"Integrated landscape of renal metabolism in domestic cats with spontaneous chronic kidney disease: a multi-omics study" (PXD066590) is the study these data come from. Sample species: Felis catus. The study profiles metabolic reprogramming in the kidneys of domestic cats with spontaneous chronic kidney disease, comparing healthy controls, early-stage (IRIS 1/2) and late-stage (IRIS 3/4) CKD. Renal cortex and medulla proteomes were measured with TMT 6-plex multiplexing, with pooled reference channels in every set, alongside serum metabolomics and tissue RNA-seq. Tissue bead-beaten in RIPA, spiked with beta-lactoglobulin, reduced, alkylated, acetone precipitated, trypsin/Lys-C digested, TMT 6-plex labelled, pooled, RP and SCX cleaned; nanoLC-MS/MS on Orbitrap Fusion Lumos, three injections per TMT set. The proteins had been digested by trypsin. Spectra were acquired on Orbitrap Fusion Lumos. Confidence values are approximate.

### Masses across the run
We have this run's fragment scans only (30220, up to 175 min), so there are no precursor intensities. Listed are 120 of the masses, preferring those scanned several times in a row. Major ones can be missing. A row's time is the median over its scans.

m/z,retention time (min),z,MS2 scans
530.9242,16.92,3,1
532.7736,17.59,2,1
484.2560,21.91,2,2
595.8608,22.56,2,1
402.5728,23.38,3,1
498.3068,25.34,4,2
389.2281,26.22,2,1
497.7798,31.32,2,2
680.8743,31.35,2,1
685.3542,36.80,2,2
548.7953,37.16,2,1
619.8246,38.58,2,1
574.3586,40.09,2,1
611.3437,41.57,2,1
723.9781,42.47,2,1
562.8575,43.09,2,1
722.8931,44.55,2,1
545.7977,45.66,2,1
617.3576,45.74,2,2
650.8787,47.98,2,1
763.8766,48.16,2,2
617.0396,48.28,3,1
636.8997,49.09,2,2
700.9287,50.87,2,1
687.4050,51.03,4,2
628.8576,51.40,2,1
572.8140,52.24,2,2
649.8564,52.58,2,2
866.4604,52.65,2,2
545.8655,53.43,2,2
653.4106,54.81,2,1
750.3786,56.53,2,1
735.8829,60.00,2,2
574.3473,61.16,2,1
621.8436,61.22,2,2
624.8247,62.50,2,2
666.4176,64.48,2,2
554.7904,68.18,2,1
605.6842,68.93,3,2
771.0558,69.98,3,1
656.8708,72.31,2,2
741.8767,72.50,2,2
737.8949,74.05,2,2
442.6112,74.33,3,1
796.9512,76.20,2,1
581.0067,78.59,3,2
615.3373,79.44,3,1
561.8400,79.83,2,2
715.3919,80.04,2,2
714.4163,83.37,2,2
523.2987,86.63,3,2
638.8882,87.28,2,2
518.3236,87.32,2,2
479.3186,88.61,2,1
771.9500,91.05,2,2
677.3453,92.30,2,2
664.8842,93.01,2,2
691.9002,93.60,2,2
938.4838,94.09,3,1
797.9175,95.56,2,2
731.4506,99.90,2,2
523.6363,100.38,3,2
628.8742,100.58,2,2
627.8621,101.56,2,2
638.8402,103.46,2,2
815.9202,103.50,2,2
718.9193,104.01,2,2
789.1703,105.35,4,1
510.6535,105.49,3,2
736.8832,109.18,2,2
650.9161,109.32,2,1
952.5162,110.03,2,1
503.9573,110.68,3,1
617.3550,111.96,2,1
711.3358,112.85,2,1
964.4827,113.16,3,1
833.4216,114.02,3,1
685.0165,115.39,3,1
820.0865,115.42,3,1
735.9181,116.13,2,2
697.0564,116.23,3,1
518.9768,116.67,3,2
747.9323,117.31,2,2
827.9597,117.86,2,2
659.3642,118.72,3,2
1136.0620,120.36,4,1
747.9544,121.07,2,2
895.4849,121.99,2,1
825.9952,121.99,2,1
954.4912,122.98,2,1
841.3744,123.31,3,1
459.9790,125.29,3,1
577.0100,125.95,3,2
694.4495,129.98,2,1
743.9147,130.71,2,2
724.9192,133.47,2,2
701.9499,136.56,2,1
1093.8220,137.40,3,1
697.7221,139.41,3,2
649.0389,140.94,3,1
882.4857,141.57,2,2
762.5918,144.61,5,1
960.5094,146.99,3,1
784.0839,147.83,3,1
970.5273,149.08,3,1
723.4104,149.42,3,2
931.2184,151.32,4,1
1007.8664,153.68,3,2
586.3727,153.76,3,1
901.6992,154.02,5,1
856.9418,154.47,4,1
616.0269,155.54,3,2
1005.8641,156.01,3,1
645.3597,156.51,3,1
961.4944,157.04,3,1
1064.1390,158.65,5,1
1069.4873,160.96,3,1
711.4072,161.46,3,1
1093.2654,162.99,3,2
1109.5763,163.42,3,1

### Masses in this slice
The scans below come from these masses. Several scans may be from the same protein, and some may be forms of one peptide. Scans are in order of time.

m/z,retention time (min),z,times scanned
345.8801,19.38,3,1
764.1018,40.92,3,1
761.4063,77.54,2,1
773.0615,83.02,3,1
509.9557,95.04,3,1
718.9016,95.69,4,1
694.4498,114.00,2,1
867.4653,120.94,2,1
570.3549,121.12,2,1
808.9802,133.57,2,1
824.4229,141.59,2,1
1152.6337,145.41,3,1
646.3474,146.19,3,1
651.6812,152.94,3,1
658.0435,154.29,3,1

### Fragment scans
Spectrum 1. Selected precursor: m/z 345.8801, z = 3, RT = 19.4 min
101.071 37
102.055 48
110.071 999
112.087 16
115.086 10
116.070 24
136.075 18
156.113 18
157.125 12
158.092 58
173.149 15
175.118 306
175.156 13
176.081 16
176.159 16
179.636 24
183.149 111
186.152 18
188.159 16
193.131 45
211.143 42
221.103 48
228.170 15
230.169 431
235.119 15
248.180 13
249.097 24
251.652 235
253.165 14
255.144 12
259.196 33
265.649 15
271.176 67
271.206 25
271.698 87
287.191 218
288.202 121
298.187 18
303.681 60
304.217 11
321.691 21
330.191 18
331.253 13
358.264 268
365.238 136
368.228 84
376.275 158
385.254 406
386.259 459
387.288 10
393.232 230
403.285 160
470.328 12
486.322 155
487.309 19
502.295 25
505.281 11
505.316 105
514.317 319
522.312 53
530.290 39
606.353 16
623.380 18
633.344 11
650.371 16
Proposed peptides:
  (+229.16)-GVQHPLR: 0.99
Fragment annotation:
| m/z | ion |
|---|---|
| 110.071 | Imm-H |
| 386.259 | b2 |
| 230.169 | cleaved tag |
| 385.254 | y3 |
| 514.317 | b3 |
| 175.118 | y1 |
| 358.264 | a2 |
| 287.191 | b1 |
| 486.322 | a3 |
| 288.202 | y2 |
| 183.149 | internal-PL-CO |
| 368.228 | y3-NH3 |
| 271.176 | y2-NH3 |
| 158.092 | y1-NH3 |
| 522.312 | y4 |
| 193.131 | y3++ |
| 211.143 | internal-PL |
| 101.071 | Imm-Q |
| 259.196 | a1 |
| 650.371 | y5 |
| 112.087 | Imm-R-NH3 |
| 235.119 | internal-HP |
| 633.344 | y5-NH3 |

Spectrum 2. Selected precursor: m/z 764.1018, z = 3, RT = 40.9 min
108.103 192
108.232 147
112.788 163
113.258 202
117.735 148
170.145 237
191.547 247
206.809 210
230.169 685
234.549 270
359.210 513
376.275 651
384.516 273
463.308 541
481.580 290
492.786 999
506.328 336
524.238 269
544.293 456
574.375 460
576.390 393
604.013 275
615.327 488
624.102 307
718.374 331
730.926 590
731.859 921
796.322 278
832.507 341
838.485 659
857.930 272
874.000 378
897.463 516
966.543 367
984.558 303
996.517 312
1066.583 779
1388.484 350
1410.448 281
Proposed peptides:
  (+229.16)-EANAPGQVPGERPLAPTK(+229.16): 0.99
Fragment annotation:
| m/z | ion |
|---|---|
| 230.169 | cleaved tag |
| 838.485 | y14++ |
| 376.275 | y1 |
| 897.463 | b7 |
| 359.210 | b1 |
| 615.327 | b4 |
| 574.375 | y3 |
| 544.293 | b3 |
| 874.000 | y15++ |
| 966.543 | y17++ |
| 506.328 | y7++ |
| 718.374 | b12++ |
| 996.517 | b8 |

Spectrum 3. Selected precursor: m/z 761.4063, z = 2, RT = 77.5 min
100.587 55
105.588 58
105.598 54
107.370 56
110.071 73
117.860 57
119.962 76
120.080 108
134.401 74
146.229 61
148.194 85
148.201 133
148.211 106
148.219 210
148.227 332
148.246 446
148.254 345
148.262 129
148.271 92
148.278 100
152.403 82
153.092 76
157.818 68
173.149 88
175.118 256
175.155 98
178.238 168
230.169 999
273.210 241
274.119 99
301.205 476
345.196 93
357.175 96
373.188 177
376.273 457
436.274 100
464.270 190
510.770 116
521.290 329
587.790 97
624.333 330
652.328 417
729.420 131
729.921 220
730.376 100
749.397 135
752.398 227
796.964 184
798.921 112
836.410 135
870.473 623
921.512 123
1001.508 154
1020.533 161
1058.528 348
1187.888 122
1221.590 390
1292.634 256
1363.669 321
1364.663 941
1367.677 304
Proposed peptides:
  (+229.16)-AYGMPSLAAAGQR: 0.99
Fragment annotation:
| m/z | ion |
|---|---|
| 230.169 | cleaved tag |
| 870.473 | y9 |
| 301.205 | b1 |
| 652.328 | b4 |
| 1221.590 | y12 |
| 1058.528 | y11 |
| 624.333 | a4 |
| 521.290 | b3 |
| 175.118 | y1 |
| 273.210 | a1 |
| 752.398 | prec-H2O++ |
| 464.270 | b2 |
| 1020.533 | b8 |
| 1001.508 | y10 |
| 836.410 | b6 |
| 436.274 | a2 |

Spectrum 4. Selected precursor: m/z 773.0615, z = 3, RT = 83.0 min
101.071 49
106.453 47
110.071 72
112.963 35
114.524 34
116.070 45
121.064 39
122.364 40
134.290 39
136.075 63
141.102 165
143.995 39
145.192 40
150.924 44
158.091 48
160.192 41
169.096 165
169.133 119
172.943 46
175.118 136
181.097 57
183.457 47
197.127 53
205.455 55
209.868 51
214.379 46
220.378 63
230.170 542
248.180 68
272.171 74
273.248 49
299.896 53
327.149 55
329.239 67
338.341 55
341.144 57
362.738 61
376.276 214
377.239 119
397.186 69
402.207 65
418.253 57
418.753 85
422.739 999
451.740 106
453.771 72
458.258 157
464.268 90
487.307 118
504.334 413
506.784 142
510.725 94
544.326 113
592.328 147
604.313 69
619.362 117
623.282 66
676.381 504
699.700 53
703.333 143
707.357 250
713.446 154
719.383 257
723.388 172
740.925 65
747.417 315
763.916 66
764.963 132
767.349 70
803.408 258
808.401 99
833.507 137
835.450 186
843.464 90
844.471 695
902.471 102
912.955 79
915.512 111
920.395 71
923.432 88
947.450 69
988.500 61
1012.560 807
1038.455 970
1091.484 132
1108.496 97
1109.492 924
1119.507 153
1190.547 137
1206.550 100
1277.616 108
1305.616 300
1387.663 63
Proposed peptides:
  (+229.16)-FSQDTDDAPVPAPAGDQK(+229.16): 0.99
Fragment annotation:
| m/z | ion |
|---|---|
| 422.739 | y6++ |
| 1038.455 | b7 |
| 1109.492 | b8 |
| 1012.560 | y8 |
| 844.471 | y6 |
| 230.170 | cleaved tag |
| 676.381 | y4 |
| 504.334 | y2 |
| 747.417 | y5 |
| 1305.616 | b10 |
| 707.357 | b4 |
| 376.276 | y1 |
| 169.096 | internal-AP |
| 141.102 | internal-AP-CO |
| 458.258 | y7++ |
| 592.328 | b3 |
| 506.784 | y8++ |
| 1091.484 | b8-H2O |
| 169.133 | internal-PV-CO |
| 377.239 | b1 |
| 487.307 | y2-NH3 |
| 619.362 | y3 |
| 915.512 | y7 |
| 1277.616 | a10 |
| 1206.550 | b9 |
| 808.401 | b5 |
| 464.268 | b2 |
| 923.432 | b6 |
| 341.144 | internal-PAGD |
| 197.127 | internal-PV |
| 101.071 | Imm-Q |

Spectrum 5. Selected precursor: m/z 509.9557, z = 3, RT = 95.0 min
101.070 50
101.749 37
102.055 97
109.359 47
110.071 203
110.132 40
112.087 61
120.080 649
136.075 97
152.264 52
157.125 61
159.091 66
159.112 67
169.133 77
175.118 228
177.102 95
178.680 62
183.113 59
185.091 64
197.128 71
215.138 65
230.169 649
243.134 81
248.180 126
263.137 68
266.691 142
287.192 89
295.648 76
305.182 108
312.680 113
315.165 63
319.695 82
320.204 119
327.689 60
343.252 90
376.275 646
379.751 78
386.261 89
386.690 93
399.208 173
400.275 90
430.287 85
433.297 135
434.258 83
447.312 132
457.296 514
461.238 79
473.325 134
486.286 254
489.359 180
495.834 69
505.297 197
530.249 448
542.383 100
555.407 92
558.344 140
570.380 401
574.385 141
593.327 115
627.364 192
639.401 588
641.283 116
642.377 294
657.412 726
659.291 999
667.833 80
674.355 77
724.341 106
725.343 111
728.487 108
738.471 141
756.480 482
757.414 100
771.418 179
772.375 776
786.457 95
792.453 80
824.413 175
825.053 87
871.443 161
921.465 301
Proposed peptides:
  (+229.16)-GIGISVLEMSHR: 0.99
Fragment annotation:
| m/z | ion |
|---|---|
| 659.291 | y5 |
| 772.375 | y6 |
| 657.412 | b5 |
| 230.169 | cleaved tag |
| 639.401 | b5-H2O |
| 457.296 | b3 |
| 756.480 | b6 |
| 530.249 | y4 |
| 570.380 | b4 |
| 175.118 | y1 |
| 110.071 | Imm-H |
| 399.208 | y3 |
| 871.443 | y7 |
| 738.471 | b6-H2O |
| 641.283 | y5-H2O |
| 728.487 | a6 |
| 542.383 | a4 |
| 102.055 | Imm-E |
| 386.690 | y6++ |
| 400.275 | b2 |
| 287.192 | b1 |
| 243.134 | internal-LE |
| 215.138 | internal-LE-CO |
| 112.087 | Imm-R-NH3 |

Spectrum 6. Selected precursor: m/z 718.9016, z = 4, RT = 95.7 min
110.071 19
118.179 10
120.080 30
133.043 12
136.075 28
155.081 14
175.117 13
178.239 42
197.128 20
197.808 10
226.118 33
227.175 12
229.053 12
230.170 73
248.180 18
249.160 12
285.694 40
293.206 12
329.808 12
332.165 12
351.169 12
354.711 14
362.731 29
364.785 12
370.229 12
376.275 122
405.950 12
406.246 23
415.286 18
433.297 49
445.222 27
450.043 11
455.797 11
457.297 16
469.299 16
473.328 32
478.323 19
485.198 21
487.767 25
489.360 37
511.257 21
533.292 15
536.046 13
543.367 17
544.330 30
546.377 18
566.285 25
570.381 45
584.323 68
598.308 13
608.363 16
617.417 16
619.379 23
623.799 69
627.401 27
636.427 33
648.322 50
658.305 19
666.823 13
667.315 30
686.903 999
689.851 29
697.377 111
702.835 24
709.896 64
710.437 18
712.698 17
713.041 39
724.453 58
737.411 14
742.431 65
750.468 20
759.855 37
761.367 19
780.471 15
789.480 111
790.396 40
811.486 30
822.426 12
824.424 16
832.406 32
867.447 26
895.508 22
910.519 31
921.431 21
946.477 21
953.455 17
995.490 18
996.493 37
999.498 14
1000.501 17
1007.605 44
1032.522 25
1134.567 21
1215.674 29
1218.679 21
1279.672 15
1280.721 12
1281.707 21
Proposed peptides:
  (+229.16)-NLSPTPASSSQGPSPQVPVSPGPPK(+229.16) as its M+1 isotope: 0.90
Fragment annotation:
| m/z | ion |
|---|---|
| 376.275 | y1 |
| 230.170 | cleaved tag |
| 742.431 | b5 |
| 724.453 | y5 |
| 570.381 | y3 |
| 1007.605 | y8 |
| 285.694 | y3++ |
| 473.328 | y2 |
| 910.519 | b7 |
| 811.486 | y6 |
| 544.330 | b3 |
| 362.731 | y5++ |
| 627.401 | y4 |
| 406.246 | y6++ |
| 457.297 | b2 |

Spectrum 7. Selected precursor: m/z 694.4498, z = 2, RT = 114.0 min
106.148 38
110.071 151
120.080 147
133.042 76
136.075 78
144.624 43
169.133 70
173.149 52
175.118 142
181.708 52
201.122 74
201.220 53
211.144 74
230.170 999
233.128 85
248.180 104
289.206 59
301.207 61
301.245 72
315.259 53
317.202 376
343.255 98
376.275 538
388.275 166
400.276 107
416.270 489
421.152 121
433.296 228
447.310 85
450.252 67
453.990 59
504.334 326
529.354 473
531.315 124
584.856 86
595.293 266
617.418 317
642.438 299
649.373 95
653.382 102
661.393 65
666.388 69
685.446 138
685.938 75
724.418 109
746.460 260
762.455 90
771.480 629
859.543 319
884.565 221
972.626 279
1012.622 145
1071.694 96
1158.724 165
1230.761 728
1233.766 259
Proposed peptides:
  (+229.16)-SVLLEIQK(+229.16): 0.99
Fragment annotation:
| m/z | ion |
|---|---|
| 230.170 | cleaved tag |
| 771.480 | b5 |
| 376.275 | y1 |
| 416.270 | b2 |
| 529.354 | b3 |
| 317.202 | b1 |
| 504.334 | y2 |
| 859.543 | y5 |
| 617.418 | y3 |
| 642.438 | b4 |
| 972.626 | y6 |
| 746.460 | y4 |
| 884.565 | b6 |
| 388.275 | a2 |
| 1012.622 | b7 |
| 685.446 | prec-H2O++ |
| 1071.694 | y7 |
| 685.938 | prec-NH3++ |
| 289.206 | a1 |

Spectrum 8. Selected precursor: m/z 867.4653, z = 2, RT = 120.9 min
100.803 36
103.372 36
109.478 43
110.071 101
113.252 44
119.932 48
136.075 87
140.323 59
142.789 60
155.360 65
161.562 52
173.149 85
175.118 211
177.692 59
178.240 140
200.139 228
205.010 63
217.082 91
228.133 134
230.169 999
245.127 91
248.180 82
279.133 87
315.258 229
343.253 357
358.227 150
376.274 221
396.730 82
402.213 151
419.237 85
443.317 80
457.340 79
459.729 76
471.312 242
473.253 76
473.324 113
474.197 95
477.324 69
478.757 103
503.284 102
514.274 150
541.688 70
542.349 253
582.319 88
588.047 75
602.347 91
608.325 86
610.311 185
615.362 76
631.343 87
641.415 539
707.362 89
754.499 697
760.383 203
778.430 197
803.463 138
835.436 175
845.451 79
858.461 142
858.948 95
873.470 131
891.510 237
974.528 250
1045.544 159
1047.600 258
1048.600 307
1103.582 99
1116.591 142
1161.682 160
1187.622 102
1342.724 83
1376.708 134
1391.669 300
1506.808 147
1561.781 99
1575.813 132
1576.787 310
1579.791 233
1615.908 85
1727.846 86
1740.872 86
Proposed peptides:
  (+229.16)-IC(+57.02)QELTAAAQPFR: 0.99
Fragment annotation:
| m/z | ion |
|---|---|
| 230.169 | cleaved tag |
| 343.253 | b1 |
| 1391.669 | y12 |
| 974.528 | b6 |
| 315.258 | a1 |
| 175.118 | y1 |
| 760.383 | b4 |
| 1045.544 | b7 |
| 402.213 | y3-NH3 |
| 1116.591 | b8 |
| 858.461 | prec-H2O++ |
| 873.470 | b5 |
| 1187.622 | b9 |
| 503.284 | b2 |
| 1103.582 | y10 |
| 858.948 | prec-NH3++ |
| 631.343 | b3 |
| 419.237 | y3 |

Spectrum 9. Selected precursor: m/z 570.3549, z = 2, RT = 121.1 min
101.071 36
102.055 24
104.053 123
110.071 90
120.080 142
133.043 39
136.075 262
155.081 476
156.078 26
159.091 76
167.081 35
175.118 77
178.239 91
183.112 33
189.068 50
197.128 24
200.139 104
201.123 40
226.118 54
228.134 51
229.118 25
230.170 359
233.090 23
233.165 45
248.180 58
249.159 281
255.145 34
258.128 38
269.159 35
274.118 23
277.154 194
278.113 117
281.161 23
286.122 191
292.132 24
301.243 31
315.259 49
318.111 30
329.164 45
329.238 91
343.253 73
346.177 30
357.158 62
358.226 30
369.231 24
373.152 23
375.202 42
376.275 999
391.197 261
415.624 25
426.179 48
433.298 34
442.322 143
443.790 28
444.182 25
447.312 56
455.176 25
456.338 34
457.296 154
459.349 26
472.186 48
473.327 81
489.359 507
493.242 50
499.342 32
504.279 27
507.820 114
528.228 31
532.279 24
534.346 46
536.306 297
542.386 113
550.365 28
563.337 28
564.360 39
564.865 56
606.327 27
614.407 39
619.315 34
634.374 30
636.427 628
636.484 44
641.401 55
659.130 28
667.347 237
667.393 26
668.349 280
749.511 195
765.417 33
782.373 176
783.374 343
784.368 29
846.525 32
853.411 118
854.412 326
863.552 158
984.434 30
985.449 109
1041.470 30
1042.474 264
Proposed peptides:
  LYNLFLK(+229.16): 0.95
Fragment annotation:
| m/z | ion |
|---|---|
| 376.275 | y1 |
| 636.427 | y3 |
| 489.359 | y2 |
| 230.170 | cleaved tag |
| 249.159 | a2 |
| 136.075 | Imm-Y |
| 391.197 | b3 |
| 749.511 | y4 |
| 277.154 | b2 |
| 863.552 | y5 |
| 120.080 | Imm-F |
| 375.202 | internal-NLF |
| 846.525 | y5-NH3 |
| 504.279 | b4 |

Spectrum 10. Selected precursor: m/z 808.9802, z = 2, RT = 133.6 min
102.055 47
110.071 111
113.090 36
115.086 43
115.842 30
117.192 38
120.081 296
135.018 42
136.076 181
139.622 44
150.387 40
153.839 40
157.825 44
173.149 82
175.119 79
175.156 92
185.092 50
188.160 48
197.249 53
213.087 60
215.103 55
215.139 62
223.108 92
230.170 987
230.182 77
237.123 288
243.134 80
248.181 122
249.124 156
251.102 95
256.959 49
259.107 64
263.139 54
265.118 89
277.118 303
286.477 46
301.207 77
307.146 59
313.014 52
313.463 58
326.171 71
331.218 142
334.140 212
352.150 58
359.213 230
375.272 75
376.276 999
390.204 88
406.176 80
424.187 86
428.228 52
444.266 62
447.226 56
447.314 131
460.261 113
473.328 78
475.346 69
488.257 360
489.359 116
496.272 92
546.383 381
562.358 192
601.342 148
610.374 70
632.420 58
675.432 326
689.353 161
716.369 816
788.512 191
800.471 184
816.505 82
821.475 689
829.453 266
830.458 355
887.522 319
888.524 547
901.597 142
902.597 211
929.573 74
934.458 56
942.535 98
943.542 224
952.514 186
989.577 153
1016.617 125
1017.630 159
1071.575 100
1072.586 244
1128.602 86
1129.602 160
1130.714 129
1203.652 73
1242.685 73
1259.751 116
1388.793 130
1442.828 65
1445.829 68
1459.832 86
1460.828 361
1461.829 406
Proposed peptides:
  (+229.16)-EEIDIIEGIK(+229.16): 0.99
Fragment annotation:
| m/z | ion |
|---|---|
| 376.276 | y1 |
| 230.170 | cleaved tag |
| 716.369 | b4 |
| 546.383 | y3 |
| 488.257 | b2 |
| 675.432 | y4 |
| 829.453 | b5 |
| 359.213 | b1 |
| 788.512 | y5 |
| 800.471 | prec-NH3++ |
| 601.342 | b3 |
| 901.597 | y6 |
| 331.218 | a1 |
| 1016.617 | y7 |
| 489.359 | y2 |
| 460.261 | a2 |
| 1071.575 | b7 |
| 942.535 | b6 |
| 1128.602 | b8 |
| 102.055 | Imm-E |

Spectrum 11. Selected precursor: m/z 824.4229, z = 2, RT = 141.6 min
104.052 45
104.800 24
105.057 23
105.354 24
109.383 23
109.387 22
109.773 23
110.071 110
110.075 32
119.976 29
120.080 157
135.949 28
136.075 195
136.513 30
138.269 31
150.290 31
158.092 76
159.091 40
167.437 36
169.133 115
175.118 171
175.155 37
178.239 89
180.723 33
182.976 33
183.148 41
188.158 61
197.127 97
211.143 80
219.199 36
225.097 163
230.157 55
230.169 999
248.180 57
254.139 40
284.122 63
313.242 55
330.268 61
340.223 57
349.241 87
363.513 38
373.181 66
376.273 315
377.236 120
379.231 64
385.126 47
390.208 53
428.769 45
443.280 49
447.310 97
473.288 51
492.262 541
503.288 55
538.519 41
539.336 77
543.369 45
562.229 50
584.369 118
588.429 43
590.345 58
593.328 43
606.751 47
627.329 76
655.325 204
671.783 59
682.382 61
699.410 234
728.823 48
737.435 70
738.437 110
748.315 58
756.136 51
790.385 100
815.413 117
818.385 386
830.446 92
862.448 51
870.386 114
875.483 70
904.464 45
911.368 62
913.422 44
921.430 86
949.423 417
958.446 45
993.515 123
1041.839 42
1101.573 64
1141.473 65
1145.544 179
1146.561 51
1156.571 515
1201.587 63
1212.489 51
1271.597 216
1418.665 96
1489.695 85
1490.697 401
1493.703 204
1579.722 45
Proposed peptides:
  (+229.16)-FDYYMPVIAGSR: 0.99
Fragment annotation:
| m/z | ion |
|---|---|
| 230.169 | cleaved tag |
| 492.262 | b2 |
| 1156.571 | y10 |
| 949.423 | b5 |
| 818.385 | b4 |
| 699.410 | y7 |
| 1271.597 | y11 |
| 655.325 | b3 |
| 136.075 | Imm-Y |
| 1145.544 | b7 |
| 175.118 | y1 |
| 120.080 | Imm-F |
| 993.515 | y9 |
| 377.236 | b1 |
| 815.413 | prec-H2O++ |
| 169.133 | internal-PV-CO |
| 197.127 | internal-PV |
| 830.446 | y8 |
| 349.241 | a1 |
| 921.430 | a5 |
| 158.092 | y1-NH3 |
| 627.329 | a3 |
| 373.181 | y4-NH3 |
| 682.382 | y7-NH3 |
| 503.288 | y5 |
| 390.208 | y4 |
| 104.052 | Imm-M |

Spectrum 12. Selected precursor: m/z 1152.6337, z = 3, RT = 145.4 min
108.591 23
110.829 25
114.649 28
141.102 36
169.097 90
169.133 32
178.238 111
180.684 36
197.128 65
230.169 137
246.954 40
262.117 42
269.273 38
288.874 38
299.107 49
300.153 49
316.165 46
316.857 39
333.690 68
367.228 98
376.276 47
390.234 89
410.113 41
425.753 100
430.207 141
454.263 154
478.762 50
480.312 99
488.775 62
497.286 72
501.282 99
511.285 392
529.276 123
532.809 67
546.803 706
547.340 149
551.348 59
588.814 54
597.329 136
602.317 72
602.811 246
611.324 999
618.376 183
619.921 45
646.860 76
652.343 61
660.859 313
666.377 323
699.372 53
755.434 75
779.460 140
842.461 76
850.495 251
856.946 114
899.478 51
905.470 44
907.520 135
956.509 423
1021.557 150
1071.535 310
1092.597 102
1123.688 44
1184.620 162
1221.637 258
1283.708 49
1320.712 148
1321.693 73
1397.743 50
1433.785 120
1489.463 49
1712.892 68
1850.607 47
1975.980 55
Proposed peptides:
  (+229.16)-HIADLAGNAEVILPVPAFNVIN(+0.98)GGSHAGNK(+229.16) as its M+1 isotope: 0.90
Fragment annotation:
| m/z | ion |
|---|---|
| 611.324 | b10++ |
| 546.803 | b9++ |
| 956.509 | y8 |
| 511.285 | b8++ |
| 666.377 | b4 |
| 660.859 | b11++ |
| 1071.535 | y9 |
| 1221.637 | b10 |
| 850.495 | b6 |
| 602.811 | b10-NH3++ |
| 618.376 | y4 |
| 1184.620 | y10 |
| 454.263 | b7++ |
| 1021.557 | b8 |
| 547.340 | y3 |
| 1320.712 | b11 |
| 430.207 | internal-PAFN |
| 779.460 | b5 |
| 230.169 | cleaved tag |
| 907.520 | b7 |
| 529.276 | internal-PAFNV |
| 1433.785 | b12 |
| 856.946 | y15++ |
| 1092.597 | b9 |
| 425.753 | b6++ |
| 480.312 | b2 |
| 367.228 | b1 |
| 169.097 | internal-PA |
| 390.234 | b5++ |
| 842.461 | y6 |
| 755.434 | y5 |
| 602.317 | b10-H2O++ |
| 1712.892 | y15 |
| 333.690 | b4++ |
| 197.128 | internal-PV |
| 652.343 | b11-NH3++ |
| 551.348 | b3 |
| 699.372 | y12++ |
| 899.478 | y7 |
| 478.762 | y8++ |
| 1397.743 | y12 |
| 300.153 | internal-IAD |
| 376.276 | y1 |
| 316.165 | internal-PAF |
| 262.117 | internal-FN |
| 141.102 | internal-PA-CO |
| 169.133 | internal-PV-CO |

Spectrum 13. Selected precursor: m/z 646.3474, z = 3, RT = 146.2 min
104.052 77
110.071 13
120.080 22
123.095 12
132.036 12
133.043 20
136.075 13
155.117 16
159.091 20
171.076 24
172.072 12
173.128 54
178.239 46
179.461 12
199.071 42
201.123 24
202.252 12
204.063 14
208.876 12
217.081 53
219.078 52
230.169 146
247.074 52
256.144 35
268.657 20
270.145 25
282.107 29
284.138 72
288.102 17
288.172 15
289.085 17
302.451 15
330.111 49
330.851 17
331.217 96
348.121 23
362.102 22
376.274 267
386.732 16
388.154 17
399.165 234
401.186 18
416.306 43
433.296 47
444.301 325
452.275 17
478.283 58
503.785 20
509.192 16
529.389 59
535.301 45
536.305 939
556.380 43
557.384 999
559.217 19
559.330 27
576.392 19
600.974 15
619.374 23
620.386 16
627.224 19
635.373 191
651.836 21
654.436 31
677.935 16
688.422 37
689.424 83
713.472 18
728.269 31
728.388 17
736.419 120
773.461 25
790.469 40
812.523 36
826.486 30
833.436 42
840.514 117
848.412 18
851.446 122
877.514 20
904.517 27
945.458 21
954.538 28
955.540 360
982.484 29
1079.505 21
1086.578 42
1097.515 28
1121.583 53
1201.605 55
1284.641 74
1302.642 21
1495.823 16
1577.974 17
Proposed peptides:
  (+229.16)-TILPWDMDTVC(+57.02)K(+229.16): 0.99
Fragment annotation:
| m/z | ion |
|---|---|
| 557.384 | b3 |
| 536.305 | y2 |
| 955.540 | b6 |
| 444.301 | b2 |
| 376.274 | y1 |
| 399.165 | internal-PWD |
| 635.373 | y3 |
| 230.169 | cleaved tag |
| 851.446 | y5 |
| 736.419 | y4 |
| 840.514 | b5 |
| 331.217 | b1 |
| 104.052 | Imm-M |
| 1284.641 | b9-H2O |
| 284.138 | internal-PW |
| 529.389 | a3 |
| 1201.605 | b8 |
| 173.128 | internal-TV-CO |
| 217.081 | internal-DT |
| 247.074 | internal-DM |
| 219.078 | internal-DM-CO |
| 330.111 | internal-MDT-H2O |
| 416.306 | a2 |
| 199.071 | internal-DT-H2O |
| 833.436 | y5-H2O |
| 1086.578 | b7 |
| 812.523 | a5 |
| 256.144 | internal-PW-CO |
| 654.436 | b4 |
| 982.484 | y6 |
| 1097.515 | y7 |
| 201.123 | internal-TV |
| 348.121 | internal-MDT |
| 362.102 | internal-DMD |
| 1079.505 | y7-H2O |
| 268.657 | y2++ |
| 159.091 | Imm-W |
| 133.043 | Imm-C(cam) |

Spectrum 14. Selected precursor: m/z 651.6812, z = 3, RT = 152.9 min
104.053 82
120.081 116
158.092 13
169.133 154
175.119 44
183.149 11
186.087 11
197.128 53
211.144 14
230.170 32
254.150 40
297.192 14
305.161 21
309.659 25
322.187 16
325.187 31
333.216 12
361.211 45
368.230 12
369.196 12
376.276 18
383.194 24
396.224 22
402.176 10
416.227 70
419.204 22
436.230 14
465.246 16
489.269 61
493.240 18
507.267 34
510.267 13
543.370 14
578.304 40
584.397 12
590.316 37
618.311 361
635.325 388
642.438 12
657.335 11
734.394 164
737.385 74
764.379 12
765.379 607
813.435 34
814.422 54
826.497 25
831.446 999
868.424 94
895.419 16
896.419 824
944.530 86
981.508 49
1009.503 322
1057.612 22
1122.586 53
Proposed peptides:
  (+229.16)-MQEFMILPVGAANFR: 0.99
Fragment annotation:
| m/z | ion |
|---|---|
| 831.446 | y8 |
| 896.419 | b5 |
| 765.379 | b4 |
| 635.325 | y6 |
| 618.311 | b3 |
| 1009.503 | b6 |
| 734.394 | y7 |
| 169.133 | internal-PV-CO |
| 120.081 | Imm-F |
| 868.424 | a5 |
| 944.530 | y9 |
| 104.053 | Imm-M |
| 737.385 | a4 |
| 416.227 | y8++ |
| 489.269 | b2 |
| 814.422 | y8-NH3 |
| 1122.586 | b7 |
| 197.128 | internal-PV |
| 981.508 | a6 |
| 361.211 | b1 |
| 175.119 | y1 |
| 254.150 | internal-PVG |
| 578.304 | y5 |
| 590.316 | a3 |
| 507.267 | y4 |
| 230.170 | cleaved tag |
| 325.187 | internal-PVGA |
| 1057.612 | y10 |
| 419.204 | y3-NH3 |
| 396.224 | internal-PVGAA |
| 305.161 | y2-NH3 |
| 322.187 | y2 |
| 436.230 | y3 |
| 211.144 | internal-LP |
| 510.267 | internal-PVGAAN |
| 158.092 | y1-NH3 |
| 333.216 | a1 |
| 183.149 | internal-LP-CO |
| 186.087 | internal-AN |

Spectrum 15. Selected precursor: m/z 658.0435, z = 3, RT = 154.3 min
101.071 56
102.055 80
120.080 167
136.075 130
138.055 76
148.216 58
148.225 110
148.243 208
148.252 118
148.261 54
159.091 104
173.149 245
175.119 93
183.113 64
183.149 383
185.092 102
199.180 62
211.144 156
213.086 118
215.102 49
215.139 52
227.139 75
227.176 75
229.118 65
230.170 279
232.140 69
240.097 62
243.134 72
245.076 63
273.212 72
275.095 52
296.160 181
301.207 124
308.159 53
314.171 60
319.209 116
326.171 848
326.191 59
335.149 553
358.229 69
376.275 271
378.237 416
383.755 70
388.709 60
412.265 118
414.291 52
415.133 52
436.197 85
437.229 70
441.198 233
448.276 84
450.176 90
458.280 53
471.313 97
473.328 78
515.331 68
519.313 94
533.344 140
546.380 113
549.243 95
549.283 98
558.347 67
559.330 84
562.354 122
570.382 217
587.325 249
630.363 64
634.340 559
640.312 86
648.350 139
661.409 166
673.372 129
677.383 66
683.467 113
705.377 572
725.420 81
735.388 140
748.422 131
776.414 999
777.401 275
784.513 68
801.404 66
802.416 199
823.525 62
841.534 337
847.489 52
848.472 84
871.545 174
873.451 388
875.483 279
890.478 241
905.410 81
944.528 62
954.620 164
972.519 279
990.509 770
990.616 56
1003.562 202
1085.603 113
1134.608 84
Proposed peptides:
  (+229.16)-QIVLTGILEQVVN(+0.98)C(+57.02)R: 0.90
Fragment annotation:
| m/z | ion |
|---|---|
| 335.149 | y2 |
| 841.534 | b6 |
| 230.170 | cleaved tag |
| 570.382 | b3 |
| 954.620 | b7 |
| 683.467 | b4 |
| 471.313 | b2 |
| 549.243 | y4 |
| 175.119 | y1 |
| 450.176 | y3 |
| 905.410 | y7 |
| 102.055 | Imm-E |
| 358.229 | b1 |
| 784.513 | b5 |
| 823.525 | b6-H2O |
| 101.071 | Imm-Q |

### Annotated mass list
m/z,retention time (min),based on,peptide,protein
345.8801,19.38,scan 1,(+229.16)-GVQHPLR,VPS35
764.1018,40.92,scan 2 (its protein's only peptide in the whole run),(+229.16)-EANAPGQVPGERPLAPTK(+229.16),SUMF1 (rests on one peptide)
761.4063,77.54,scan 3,(+229.16)-AYGMPSLAAAGQR,ADA
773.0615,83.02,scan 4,(+229.16)-FSQDTDDAPVPAPAGDQK(+229.16),NUCB1
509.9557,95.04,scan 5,(+229.16)-GIGISVLEMSHR,PSAT1
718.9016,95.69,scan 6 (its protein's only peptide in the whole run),(+229.16)-NLSPTPASSSQGPSPQVPVSPGPPK(+229.16) as its M+1 isotope,LNPK (rests on one peptide)
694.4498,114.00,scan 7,(+229.16)-SVLLEIQK(+229.16),PSAT1
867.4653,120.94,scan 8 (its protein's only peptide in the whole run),(+229.16)-IC(+57.02)QELTAAAQPFR,TARS2 (rests on one peptide)
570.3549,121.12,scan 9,LYNLFLK(+229.16),SUCLG2
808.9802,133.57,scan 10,(+229.16)-EEIDIIEGIK(+229.16),SUCLG2
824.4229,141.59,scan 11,(+229.16)-FDYYMPVIAGSR,ADA
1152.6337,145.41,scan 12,(+229.16)-HIADLAGNAEVILPVPAFNVIN(+0.98)GGSHAGNK(+229.16) as its M+1 isotope,ENO1
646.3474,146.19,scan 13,(+229.16)-TILPWDMDTVC(+57.02)K(+229.16),BCKDHB
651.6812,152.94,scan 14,(+229.16)-MQEFMILPVGAANFR,ENO1
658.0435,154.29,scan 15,(+229.16)-QIVLTGILEQVVN(+0.98)C(+57.02)R,VPS35

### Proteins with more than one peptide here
- Scans 1 and 15: 2 peptides of Vacuolar protein sorting-associated protein 35 (VPS35, A0ABI7W6R7). These scans cover residues 154-160 and 255-269 of its 811 residues.
- Scans 3 and 11: 2 peptides of Adenosine deaminase (ADA, A0ABI7YI20). These scans cover residues 65-76 and 350-362 of its 363 residues.
- Scans 5 and 7: 2 peptides of Phosphoserine aminotransferase (PSAT1, A0ABI7Y154). These scans cover residues 20-27 and 34-45 of its 370 residues.
- Scans 9 and 10: 2 peptides of Succinate--CoA ligase [GDP-forming] subunit beta, mitochondrial (SUCLG2, A0ABI7W7C0). These scans cover residues 191-200 and 228-234 of its 454 residues.
- Scans 12 and 14: 2 peptides of phosphopyruvate hydratase (ENO1, A0ABI8AHC4). These scans cover residues 133-162 and 165-179 of its 438 residues.